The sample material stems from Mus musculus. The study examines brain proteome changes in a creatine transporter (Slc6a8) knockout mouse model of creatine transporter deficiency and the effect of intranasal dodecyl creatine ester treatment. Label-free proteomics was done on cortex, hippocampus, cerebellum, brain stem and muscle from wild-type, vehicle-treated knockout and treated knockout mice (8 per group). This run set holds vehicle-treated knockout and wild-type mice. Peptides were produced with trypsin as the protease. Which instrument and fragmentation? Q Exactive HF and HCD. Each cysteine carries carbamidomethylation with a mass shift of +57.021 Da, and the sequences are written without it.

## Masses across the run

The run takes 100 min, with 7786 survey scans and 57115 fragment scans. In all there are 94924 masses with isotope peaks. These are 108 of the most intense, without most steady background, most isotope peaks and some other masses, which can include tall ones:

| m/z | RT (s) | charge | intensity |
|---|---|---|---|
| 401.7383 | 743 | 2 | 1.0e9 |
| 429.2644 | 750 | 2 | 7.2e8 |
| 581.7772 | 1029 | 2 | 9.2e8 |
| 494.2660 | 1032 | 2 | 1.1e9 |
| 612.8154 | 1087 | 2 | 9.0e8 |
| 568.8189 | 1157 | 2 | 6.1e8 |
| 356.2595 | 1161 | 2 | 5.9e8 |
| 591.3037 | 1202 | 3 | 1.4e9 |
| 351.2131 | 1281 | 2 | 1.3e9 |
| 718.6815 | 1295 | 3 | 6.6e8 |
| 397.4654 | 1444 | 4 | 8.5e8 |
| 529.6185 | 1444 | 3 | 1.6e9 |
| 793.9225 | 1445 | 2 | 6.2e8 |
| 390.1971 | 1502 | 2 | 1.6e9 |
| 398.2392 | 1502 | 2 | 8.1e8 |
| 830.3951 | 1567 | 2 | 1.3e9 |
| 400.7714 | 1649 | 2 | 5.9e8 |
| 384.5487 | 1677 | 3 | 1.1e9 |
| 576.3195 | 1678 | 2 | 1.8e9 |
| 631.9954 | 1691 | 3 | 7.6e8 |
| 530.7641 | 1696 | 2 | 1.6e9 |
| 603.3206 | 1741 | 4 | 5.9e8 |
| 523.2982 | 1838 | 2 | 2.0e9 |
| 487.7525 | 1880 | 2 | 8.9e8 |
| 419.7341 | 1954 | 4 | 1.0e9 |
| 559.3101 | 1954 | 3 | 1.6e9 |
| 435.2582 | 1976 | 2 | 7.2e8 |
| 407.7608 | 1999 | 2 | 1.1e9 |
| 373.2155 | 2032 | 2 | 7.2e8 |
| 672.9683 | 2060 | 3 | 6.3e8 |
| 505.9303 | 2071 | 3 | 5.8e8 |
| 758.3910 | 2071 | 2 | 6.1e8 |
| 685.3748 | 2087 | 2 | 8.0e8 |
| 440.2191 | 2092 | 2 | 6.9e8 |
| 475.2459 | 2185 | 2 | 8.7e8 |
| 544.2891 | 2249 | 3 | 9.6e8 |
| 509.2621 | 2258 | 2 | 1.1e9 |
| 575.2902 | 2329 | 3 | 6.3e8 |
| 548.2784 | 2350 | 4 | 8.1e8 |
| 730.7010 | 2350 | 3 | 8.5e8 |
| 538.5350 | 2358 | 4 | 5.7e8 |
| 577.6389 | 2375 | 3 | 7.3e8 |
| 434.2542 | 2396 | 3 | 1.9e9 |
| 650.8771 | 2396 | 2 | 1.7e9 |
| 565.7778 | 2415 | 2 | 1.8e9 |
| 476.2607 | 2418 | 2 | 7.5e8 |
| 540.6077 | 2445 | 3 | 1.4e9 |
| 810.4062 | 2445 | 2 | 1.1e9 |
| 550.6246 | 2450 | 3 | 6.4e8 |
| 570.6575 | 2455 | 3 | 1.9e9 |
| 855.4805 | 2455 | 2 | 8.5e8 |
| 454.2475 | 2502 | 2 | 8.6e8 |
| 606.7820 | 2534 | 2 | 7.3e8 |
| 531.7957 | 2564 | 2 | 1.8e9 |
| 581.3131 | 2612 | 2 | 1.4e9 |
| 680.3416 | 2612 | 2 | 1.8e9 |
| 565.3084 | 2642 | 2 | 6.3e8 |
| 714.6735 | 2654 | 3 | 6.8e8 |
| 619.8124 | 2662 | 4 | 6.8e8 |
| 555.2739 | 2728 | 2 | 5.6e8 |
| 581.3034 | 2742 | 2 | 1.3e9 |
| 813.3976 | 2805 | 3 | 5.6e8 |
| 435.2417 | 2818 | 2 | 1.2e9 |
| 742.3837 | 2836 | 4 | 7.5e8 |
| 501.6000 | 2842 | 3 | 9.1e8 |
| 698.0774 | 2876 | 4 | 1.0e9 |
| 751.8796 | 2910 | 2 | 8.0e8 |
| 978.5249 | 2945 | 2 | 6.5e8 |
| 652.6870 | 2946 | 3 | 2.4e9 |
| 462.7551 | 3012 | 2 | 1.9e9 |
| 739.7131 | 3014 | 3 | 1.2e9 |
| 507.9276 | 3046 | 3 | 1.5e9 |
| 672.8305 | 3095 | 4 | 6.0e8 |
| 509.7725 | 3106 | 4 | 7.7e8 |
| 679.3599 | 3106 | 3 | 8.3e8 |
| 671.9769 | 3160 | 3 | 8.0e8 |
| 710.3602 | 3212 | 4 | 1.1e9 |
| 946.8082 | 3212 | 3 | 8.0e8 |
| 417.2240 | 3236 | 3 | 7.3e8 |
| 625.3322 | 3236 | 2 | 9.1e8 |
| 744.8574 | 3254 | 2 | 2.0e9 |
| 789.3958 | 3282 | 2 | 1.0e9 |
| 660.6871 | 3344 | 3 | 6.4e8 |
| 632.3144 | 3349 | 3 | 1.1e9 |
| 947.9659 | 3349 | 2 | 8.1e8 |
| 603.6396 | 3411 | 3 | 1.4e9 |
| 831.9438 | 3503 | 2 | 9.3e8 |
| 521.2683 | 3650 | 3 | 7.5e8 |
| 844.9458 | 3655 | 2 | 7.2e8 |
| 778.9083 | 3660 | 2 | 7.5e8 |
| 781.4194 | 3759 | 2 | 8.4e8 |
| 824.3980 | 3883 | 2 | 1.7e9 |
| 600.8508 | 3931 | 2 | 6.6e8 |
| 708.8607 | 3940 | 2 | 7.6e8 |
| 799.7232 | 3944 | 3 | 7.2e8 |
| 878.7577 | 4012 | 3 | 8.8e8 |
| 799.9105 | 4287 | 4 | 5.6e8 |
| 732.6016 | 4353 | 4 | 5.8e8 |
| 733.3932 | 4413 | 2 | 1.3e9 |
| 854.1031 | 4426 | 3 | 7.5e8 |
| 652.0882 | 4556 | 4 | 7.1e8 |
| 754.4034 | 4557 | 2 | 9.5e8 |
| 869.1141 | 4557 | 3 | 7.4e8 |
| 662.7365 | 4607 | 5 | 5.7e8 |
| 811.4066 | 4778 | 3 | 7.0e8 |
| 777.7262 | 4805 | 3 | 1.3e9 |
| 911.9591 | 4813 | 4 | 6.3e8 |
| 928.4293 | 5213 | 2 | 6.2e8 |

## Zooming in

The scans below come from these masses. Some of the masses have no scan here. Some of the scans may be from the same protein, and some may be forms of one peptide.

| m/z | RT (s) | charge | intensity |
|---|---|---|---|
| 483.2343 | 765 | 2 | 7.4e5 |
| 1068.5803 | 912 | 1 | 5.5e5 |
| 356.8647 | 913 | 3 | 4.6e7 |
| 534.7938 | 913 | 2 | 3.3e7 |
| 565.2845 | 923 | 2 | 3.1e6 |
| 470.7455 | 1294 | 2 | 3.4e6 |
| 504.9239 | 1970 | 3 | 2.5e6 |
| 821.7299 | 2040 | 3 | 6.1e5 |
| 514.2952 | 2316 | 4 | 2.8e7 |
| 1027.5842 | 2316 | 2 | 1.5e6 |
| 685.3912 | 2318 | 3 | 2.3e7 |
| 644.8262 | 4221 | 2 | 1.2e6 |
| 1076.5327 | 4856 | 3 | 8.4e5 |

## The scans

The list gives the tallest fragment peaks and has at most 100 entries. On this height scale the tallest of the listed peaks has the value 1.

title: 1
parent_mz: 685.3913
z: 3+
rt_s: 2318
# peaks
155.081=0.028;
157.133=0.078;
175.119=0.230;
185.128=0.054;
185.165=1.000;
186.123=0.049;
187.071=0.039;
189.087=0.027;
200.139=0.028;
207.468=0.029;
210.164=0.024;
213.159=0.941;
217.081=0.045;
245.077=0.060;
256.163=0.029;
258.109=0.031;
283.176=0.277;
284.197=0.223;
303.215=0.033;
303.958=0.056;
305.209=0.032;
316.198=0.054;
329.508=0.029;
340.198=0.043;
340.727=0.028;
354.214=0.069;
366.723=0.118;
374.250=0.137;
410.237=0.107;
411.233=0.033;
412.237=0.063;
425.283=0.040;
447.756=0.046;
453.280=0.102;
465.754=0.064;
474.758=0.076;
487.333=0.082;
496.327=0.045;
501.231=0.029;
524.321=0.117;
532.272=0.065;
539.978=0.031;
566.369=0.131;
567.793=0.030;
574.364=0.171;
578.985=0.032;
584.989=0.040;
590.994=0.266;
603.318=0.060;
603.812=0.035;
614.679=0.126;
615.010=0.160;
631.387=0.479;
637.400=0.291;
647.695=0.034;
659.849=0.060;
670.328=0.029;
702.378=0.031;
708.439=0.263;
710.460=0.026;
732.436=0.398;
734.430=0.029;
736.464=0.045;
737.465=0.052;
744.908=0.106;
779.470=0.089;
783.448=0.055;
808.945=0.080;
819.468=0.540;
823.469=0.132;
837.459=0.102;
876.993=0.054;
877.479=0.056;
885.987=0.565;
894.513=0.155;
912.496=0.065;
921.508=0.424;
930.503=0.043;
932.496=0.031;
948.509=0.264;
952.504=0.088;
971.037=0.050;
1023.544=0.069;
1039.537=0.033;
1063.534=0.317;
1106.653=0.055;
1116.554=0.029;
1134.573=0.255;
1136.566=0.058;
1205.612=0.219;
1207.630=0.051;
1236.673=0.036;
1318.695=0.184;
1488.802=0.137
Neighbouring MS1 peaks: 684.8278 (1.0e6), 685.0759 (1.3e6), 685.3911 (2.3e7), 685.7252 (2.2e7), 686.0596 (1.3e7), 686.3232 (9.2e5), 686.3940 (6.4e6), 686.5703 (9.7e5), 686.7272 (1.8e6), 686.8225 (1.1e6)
Best hit: IVAPGKGILAADESTGSIAKR (prob. 99%)
Assignments: 155.081 int(PG), 157.133 int(LA-CO), 175.119 y1, 185.128 int(LA), 185.165 a2, 186.123 int(GK), 187.071 int(AD), 189.087 int(ST), 200.139 int(AK), 213.159 b2, 217.081 int(ES), 245.077 int(DE), 256.163 int(LAA), 258.109 int(AAD), 283.176 int(PGK), 284.197 b3, 303.215 y2, 316.198 y6++, 340.198 int(PGKG), 354.214 int(APGK), 366.723 y7++, 374.250 y3, 410.237 y8++, 425.283 b9++, 453.280 int(PGKGI), 465.754 y9-H2O++, 474.758 y9++, 487.333 y4, 532.272 y10++, 566.369 b6, 567.793 y11++, 574.364 y5, 590.994 y18+++, 631.387 y6, 647.695 y20+++, 659.849 y13++, 732.436 y7, 736.464 b8, 744.908 y15++, 808.945 y16++, 819.468 y8, 837.459 y17++, 876.993 y18-H2O++, 877.479 y18-NH3++, 885.987 y18++, 912.496 y19-H2O++, 921.508 y19++, 930.503 y9-H2O, 948.509 y9, 971.037 y20++, 1063.534 y10, 1106.653 b12, 1116.554 y11-H2O, 1134.573 y11, 1205.612 y12, 1318.695 y13, 1488.802 y15

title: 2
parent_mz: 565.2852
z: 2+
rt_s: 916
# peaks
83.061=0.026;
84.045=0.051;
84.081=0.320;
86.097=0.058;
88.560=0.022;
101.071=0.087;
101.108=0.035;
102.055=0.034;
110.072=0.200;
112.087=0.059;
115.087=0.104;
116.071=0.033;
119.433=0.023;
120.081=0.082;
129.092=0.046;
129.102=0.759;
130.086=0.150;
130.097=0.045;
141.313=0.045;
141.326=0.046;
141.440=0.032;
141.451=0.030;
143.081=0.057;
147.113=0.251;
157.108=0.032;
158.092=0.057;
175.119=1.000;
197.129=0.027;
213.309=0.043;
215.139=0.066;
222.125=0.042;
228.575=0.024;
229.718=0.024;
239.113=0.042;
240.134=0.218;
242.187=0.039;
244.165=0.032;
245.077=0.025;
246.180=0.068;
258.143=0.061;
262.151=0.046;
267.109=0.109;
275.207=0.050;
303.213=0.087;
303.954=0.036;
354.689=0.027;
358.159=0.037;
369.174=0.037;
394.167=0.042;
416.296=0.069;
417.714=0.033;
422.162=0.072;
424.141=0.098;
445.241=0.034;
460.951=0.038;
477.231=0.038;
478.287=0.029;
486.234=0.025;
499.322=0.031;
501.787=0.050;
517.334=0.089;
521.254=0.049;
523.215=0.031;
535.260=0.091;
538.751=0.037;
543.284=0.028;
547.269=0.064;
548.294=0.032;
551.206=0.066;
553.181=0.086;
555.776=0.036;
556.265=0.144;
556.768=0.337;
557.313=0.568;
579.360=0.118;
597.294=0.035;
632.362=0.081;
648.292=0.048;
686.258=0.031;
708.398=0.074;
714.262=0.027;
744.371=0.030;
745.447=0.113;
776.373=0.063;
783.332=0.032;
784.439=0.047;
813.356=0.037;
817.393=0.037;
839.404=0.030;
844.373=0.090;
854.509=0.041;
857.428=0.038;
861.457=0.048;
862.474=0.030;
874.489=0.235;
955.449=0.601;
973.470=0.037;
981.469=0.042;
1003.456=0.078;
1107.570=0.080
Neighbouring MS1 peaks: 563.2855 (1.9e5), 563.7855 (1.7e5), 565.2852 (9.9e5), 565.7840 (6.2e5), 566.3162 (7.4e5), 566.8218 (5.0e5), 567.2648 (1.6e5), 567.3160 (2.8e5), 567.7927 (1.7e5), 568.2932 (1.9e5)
Best hit: AAQEEYIKR + a sodium ion in place of a proton (+21.982 Da) (site open) (prob. 90%)
Assignments: 84.045 immonium E-H2O, 84.081 immonium K-NH3, 86.097 immonium L/I, 101.071 immonium Q, 101.108 immonium K, 102.055 immonium E, 112.087 immonium R-NH3, 115.087 a2, 143.081 b2, 157.108 y1-H2O, 158.092 y1-NH3, 175.119 y1, 303.213 y2, 394.167 a4, 416.296 y3, 422.162 b4, 521.254 y8-NH3++, 523.215 a5, 551.206 b5, 556.768 prec-NH3++, 579.360 y4, 708.398 y5, 714.262 b6, 955.449 b8

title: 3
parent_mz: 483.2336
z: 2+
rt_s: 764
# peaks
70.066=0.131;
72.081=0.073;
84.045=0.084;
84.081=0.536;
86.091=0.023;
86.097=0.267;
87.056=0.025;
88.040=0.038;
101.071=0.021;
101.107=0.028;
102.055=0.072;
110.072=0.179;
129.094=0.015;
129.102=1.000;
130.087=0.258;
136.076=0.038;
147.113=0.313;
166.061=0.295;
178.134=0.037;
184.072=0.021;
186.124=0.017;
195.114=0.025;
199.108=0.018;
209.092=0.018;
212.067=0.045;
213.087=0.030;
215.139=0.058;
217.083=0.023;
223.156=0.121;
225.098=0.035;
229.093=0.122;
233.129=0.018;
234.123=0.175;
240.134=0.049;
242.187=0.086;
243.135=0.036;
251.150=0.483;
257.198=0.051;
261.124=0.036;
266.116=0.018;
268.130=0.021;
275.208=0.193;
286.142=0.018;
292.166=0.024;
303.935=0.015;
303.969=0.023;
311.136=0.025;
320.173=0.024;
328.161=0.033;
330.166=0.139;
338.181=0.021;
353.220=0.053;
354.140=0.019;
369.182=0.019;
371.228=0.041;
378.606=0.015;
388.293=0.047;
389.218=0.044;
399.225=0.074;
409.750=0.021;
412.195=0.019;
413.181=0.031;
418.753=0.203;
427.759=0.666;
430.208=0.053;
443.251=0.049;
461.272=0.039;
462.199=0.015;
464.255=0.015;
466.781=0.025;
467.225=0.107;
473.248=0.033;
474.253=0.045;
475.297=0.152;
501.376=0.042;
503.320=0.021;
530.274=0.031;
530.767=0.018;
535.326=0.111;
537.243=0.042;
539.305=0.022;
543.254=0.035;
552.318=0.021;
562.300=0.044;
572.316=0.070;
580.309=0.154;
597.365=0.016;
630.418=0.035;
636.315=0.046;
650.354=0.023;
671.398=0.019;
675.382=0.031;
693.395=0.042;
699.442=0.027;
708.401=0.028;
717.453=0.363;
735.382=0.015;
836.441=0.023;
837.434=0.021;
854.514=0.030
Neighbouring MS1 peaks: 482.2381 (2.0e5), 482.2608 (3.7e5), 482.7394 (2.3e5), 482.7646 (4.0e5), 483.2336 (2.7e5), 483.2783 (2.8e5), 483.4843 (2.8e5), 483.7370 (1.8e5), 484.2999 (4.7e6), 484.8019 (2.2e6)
Best hit: ETVISCEK (prob. 95%)
Assignments: 72.081 immonium V, 84.045 immonium E-H2O, 84.081 immonium K-NH3, 86.097 immonium L/I, 101.107 immonium K, 102.055 a1, 129.102 y1-H2O, 130.087 y1-NH3, 147.113 y1, 213.087 b2-H2O, 330.166 b3, 443.251 b4, 530.274 b5, 636.315 y5, 735.382 y6

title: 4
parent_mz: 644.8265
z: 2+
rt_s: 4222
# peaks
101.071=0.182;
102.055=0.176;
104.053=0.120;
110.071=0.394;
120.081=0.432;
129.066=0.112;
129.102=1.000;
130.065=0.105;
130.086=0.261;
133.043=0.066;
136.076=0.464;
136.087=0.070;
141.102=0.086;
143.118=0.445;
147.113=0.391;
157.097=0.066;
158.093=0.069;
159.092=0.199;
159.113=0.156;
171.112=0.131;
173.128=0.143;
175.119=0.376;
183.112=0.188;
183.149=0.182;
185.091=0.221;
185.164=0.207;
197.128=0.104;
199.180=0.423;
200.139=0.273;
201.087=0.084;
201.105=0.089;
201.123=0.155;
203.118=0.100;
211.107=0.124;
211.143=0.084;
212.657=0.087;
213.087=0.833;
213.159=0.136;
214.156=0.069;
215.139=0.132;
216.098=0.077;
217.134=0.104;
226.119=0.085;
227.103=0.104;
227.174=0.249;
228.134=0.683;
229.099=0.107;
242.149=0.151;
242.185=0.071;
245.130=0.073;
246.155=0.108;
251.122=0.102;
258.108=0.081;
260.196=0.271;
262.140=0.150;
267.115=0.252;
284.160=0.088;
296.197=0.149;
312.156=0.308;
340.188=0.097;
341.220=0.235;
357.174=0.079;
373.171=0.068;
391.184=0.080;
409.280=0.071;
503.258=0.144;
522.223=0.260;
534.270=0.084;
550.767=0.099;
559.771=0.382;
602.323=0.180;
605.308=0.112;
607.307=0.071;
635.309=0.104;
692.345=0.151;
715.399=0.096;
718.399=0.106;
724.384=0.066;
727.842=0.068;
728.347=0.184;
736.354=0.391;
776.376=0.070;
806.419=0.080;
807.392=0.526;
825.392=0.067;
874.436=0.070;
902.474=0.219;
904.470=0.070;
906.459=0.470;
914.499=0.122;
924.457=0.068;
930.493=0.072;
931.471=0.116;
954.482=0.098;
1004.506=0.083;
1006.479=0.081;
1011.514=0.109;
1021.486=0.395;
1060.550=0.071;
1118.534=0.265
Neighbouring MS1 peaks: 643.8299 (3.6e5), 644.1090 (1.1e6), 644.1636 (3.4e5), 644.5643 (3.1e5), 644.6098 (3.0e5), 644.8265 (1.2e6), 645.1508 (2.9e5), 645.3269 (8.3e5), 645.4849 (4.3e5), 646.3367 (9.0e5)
Best hit: GLPDVATIMEDK (prob. 99%)
Assignments: 102.055 immonium E, 104.053 immonium M, 129.102 y1-H2O, 130.086 y1-NH3, 143.118 a2, 147.113 y1, 171.112 b2, 262.140 y2, 312.156 int(PDV), 373.171 y3-H2O, 391.184 y3, 522.223 y4, 550.767 y10-H2O++, 559.771 y10++, 607.307 y11-H2O++, 635.309 y5, 736.354 y6, 807.392 y7, 906.459 y8, 1021.486 y9, 1118.534 y10

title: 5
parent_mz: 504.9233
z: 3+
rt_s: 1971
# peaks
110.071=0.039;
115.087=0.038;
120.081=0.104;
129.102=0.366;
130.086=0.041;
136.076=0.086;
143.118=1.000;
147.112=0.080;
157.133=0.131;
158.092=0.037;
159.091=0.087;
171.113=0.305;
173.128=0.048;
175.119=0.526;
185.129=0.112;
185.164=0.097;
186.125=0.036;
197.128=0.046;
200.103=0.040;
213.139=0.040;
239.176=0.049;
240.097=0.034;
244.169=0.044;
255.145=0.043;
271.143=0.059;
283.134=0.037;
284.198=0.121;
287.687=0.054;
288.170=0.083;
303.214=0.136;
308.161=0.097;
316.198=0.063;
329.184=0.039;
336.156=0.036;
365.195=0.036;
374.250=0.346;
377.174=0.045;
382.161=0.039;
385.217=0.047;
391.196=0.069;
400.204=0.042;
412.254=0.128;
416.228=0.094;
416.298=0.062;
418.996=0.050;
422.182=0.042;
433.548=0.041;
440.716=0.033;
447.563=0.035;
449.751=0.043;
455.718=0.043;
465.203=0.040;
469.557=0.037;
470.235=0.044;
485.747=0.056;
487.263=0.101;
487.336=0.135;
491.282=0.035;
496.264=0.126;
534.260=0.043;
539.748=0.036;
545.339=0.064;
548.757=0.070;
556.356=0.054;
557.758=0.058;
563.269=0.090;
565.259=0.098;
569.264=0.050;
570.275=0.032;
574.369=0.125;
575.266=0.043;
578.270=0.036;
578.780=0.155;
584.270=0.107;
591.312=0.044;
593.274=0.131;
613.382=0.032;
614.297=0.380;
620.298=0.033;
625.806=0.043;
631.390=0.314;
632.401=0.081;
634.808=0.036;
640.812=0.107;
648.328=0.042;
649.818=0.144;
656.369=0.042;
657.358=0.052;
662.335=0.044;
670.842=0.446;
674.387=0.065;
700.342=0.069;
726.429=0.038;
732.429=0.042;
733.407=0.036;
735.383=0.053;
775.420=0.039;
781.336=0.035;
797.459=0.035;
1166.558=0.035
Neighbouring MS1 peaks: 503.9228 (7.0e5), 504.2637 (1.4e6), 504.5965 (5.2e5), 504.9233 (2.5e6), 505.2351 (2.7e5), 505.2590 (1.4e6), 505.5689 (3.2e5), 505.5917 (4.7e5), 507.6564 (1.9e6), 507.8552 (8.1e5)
Relative to scan 1, the neutral mass is about 541.40 Da lighter. Shared peaks include that scan's y1, y2, y3, y4, y5, y6, y6++ and y7. Moved by the same mass: scan 1's b12 to 565.259 (b6 here).
Best hit: GILAADESTGSIAKR and an aluminium ion in place of three protons (+23.958 Da), position not fixed by the fragments (prob. 90%)
Assignments: 143.118 a2, 158.092 y1-NH3, 171.113 b2, 175.119 y1, 244.169 y4++, 284.198 b3, 287.687 y5++, 303.214 y2, 316.198 y6++, 329.184 int(GSIA), 374.250 y3, 487.336 y4, 556.356 y5-H2O, 565.259 b6, 574.369 y5, 613.382 y6-H2O, 631.390 y6, 732.429 y7, 781.336 b8

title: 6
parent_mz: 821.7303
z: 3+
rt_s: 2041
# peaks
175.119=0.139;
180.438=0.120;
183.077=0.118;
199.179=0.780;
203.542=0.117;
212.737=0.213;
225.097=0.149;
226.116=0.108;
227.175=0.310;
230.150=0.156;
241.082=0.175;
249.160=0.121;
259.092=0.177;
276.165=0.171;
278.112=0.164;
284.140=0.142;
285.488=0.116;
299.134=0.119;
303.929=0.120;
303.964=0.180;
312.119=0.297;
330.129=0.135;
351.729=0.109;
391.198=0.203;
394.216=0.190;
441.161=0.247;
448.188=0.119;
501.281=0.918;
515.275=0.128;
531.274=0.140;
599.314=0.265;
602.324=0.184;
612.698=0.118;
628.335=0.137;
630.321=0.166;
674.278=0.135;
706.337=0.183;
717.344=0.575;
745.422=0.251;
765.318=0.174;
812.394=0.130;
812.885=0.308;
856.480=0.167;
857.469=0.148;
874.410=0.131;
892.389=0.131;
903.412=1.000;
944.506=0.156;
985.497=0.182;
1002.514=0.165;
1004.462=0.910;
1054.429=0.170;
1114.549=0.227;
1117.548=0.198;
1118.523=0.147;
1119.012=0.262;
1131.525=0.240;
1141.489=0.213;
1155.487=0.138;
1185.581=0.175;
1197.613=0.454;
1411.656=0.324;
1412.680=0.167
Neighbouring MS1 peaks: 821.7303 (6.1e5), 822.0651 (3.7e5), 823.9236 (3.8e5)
Best hit: IISANGCKVDNSSLTGESEPQTR (prob. 90%)
Assignments: 175.119 y1, 199.179 a2, 227.175 b2, 276.165 y2, 501.281 y4, 630.321 y5, 717.344 y6, 874.410 y16++, 903.412 y8, 1004.462 y9, 1117.548 y10, 1119.012 y21++

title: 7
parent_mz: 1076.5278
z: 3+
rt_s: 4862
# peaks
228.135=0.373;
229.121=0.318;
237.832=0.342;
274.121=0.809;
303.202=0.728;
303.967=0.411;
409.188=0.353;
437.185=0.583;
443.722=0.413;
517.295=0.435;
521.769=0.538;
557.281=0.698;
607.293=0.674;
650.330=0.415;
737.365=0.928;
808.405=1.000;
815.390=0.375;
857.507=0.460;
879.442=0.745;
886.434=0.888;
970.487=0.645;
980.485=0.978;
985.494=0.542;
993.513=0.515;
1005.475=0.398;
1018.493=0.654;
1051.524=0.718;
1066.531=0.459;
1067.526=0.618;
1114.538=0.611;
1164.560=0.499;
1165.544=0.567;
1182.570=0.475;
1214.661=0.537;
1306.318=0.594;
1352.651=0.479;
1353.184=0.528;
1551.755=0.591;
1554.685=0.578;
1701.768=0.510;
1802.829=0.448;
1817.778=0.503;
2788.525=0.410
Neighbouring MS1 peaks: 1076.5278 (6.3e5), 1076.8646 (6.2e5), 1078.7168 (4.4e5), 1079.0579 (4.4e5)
Best hit: unassigned

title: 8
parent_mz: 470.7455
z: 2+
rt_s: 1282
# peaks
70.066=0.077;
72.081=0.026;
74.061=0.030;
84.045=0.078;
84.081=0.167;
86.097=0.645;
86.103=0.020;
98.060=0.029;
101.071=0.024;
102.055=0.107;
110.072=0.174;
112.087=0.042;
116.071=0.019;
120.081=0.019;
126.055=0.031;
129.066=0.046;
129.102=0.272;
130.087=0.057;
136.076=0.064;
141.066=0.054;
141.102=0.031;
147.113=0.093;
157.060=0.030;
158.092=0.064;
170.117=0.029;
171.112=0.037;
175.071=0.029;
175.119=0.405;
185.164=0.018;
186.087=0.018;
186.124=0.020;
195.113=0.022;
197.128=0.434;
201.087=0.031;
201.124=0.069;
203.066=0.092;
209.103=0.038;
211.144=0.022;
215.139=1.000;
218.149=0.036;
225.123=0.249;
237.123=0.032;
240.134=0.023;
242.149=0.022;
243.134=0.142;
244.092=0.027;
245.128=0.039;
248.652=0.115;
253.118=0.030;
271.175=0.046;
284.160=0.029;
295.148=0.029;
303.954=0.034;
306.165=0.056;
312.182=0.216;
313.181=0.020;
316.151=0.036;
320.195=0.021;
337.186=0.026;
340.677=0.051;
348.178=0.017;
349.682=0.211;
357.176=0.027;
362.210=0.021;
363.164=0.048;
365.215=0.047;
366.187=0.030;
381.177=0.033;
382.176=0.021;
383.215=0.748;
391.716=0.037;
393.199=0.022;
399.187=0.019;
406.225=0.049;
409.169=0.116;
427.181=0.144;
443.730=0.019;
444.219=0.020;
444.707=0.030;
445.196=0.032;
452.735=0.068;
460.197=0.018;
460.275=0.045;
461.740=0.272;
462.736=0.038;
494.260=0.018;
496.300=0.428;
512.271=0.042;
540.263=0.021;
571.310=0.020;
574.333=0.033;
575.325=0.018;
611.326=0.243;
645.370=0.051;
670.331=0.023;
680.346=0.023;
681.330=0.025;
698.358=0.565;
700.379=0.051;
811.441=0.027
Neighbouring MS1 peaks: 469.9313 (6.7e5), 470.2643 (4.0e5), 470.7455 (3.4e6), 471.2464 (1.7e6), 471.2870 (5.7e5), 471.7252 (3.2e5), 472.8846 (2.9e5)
Best hit: ELSDIAHR (prob. 99%)
Assignments: 84.045 immonium E-H2O, 86.097 immonium L/I, 102.055 a1, 110.072 immonium H, 112.087 immonium R-NH3, 158.092 y1-NH3, 175.071 int(SD-CO), 175.119 y1, 201.124 int(LS), 203.066 int(SD), 209.103 int(AH), 215.139 a2, 225.123 b2-H2O, 243.134 b2, 248.652 y4++, 295.148 y2-NH3, 306.165 y5++, 316.151 int(LSD), 340.677 y6-H2O++, 349.682 y6++, 366.187 y3-NH3, 383.215 y3, 406.225 y7++, 427.181 b4-H2O, 445.196 b4, 461.740 prec-H2O++, 496.300 y4, 540.263 b5-H2O, 611.326 y5, 680.346 y6-H2O, 681.330 y6-NH3, 698.358 y6, 811.441 y7

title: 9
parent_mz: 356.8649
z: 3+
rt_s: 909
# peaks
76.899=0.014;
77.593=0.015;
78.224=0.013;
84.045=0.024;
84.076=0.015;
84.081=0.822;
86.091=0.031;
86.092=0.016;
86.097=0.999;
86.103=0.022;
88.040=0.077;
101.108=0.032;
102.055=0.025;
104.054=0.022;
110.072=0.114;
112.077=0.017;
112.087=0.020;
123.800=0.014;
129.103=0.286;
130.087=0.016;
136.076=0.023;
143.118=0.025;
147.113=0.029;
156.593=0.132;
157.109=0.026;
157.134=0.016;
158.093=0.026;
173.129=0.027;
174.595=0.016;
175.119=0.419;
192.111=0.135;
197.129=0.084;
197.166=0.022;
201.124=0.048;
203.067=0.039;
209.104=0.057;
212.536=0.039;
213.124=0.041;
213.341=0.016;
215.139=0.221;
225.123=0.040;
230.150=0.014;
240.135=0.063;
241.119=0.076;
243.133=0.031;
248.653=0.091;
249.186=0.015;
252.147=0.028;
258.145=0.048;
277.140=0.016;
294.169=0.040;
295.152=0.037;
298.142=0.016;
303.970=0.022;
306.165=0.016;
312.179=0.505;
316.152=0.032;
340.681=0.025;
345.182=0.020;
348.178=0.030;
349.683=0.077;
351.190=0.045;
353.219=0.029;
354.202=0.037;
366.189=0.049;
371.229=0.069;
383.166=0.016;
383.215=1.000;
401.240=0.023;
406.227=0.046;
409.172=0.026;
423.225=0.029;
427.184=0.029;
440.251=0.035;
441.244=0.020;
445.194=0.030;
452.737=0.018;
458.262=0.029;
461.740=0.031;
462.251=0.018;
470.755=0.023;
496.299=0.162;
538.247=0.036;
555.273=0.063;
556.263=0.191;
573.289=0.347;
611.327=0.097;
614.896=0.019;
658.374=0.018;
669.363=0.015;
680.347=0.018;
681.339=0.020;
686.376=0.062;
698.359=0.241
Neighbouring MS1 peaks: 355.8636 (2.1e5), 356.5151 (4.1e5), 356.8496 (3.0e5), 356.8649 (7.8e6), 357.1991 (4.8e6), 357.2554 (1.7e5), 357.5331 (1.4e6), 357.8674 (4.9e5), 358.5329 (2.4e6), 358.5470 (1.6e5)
Against scan 8, this peptide measures about 128.10 Da heavier. The peaks in common include that scan's y3, y4, y4++, y5, y5++, y6, y6++ and y7++. Moved by the same mass: scan 8's b2 to 371.229 (b3 here), b4 to 573.289 (b5 here).
Best hit: KELSDIAHR (prob. 99%)
Assignments: 84.045 immonium E-H2O, 84.081 immonium K-NH3, 86.097 immonium L/I, 88.040 immonium D, 101.108 a1, 102.055 immonium E, 110.072 immonium H, 112.087 immonium R-NH3, 156.593 y2++, 157.109 y1-H2O, 158.093 y1-NH3, 173.129 int(LS-CO), 175.119 y1, 192.111 y3++, 201.124 int(LS), 203.067 int(SD), 209.104 int(AH), 215.139 int(EL-CO), 225.123 int(EL-H2O), 230.150 a2, 240.135 b2-H2O, 241.119 b2-NH3, 243.133 int(EL), 248.653 y4++, 258.145 b2, 294.169 y2-H2O, 295.152 y2-NH3, 298.142 int(LSD-H2O), 306.165 y5++, 312.179 y2, 316.152 int(LSD), 340.681 y6-H2O++, 349.683 y6++, 351.190 prec-NH3+++, 353.219 b3-H2O, 354.202 b3-NH3, 366.189 y3-NH3, 371.229 b3, 383.215 y3, 406.227 y7++, 440.251 b4-H2O, 445.194 int(ELSD), 458.262 b4, 461.740 y8-H2O++, 496.299 y4, 555.273 b5-H2O, 556.263 b5-NH3, 573.289 b5, 611.327 y5, 658.374 a6, 680.347 y6-H2O, 681.339 y6-NH3, 686.376 b6, 698.359 y6

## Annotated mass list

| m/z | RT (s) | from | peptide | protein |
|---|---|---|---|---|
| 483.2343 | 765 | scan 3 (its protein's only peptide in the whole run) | ETVISCEK | Ssxb14 (rests on one peptide) |
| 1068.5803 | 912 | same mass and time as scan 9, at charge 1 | KELSDIAHR | Aldoa |
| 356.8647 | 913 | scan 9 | KELSDIAHR | Aldoa |
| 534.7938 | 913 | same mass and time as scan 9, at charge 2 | KELSDIAHR | Aldoa |
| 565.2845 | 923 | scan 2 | AAQEEYIKR + a sodium ion in place of a proton (+21.982 Da) (site open) | Aldoa |
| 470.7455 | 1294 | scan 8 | ELSDIAHR | Aldoa |
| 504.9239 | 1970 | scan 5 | GILAADESTGSIAKR, carrying an aluminium ion in place of three protons (+23.958 Da) at an undetermined site | Aldoa |
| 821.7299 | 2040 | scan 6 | IISANGCKVDNSSLTGESEPQTR | Atp1a1 |
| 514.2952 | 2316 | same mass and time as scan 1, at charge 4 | IVAPGKGILAADESTGSIAKR | Aldoa |
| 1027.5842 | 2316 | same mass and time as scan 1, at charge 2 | IVAPGKGILAADESTGSIAKR | Aldoa |
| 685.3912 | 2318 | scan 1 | IVAPGKGILAADESTGSIAKR | Aldoa |
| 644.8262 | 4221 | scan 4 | GLPDVATIMEDK | Myom3 |
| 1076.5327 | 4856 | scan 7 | unassigned | - |

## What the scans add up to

- Scans 1, 2, 5, 8 and 9: 5 peptides of Fructose-bisphosphate aldolase A (Aldoa, P05064). These scans cover residues 14-43 and 323-331 of its 364 residues.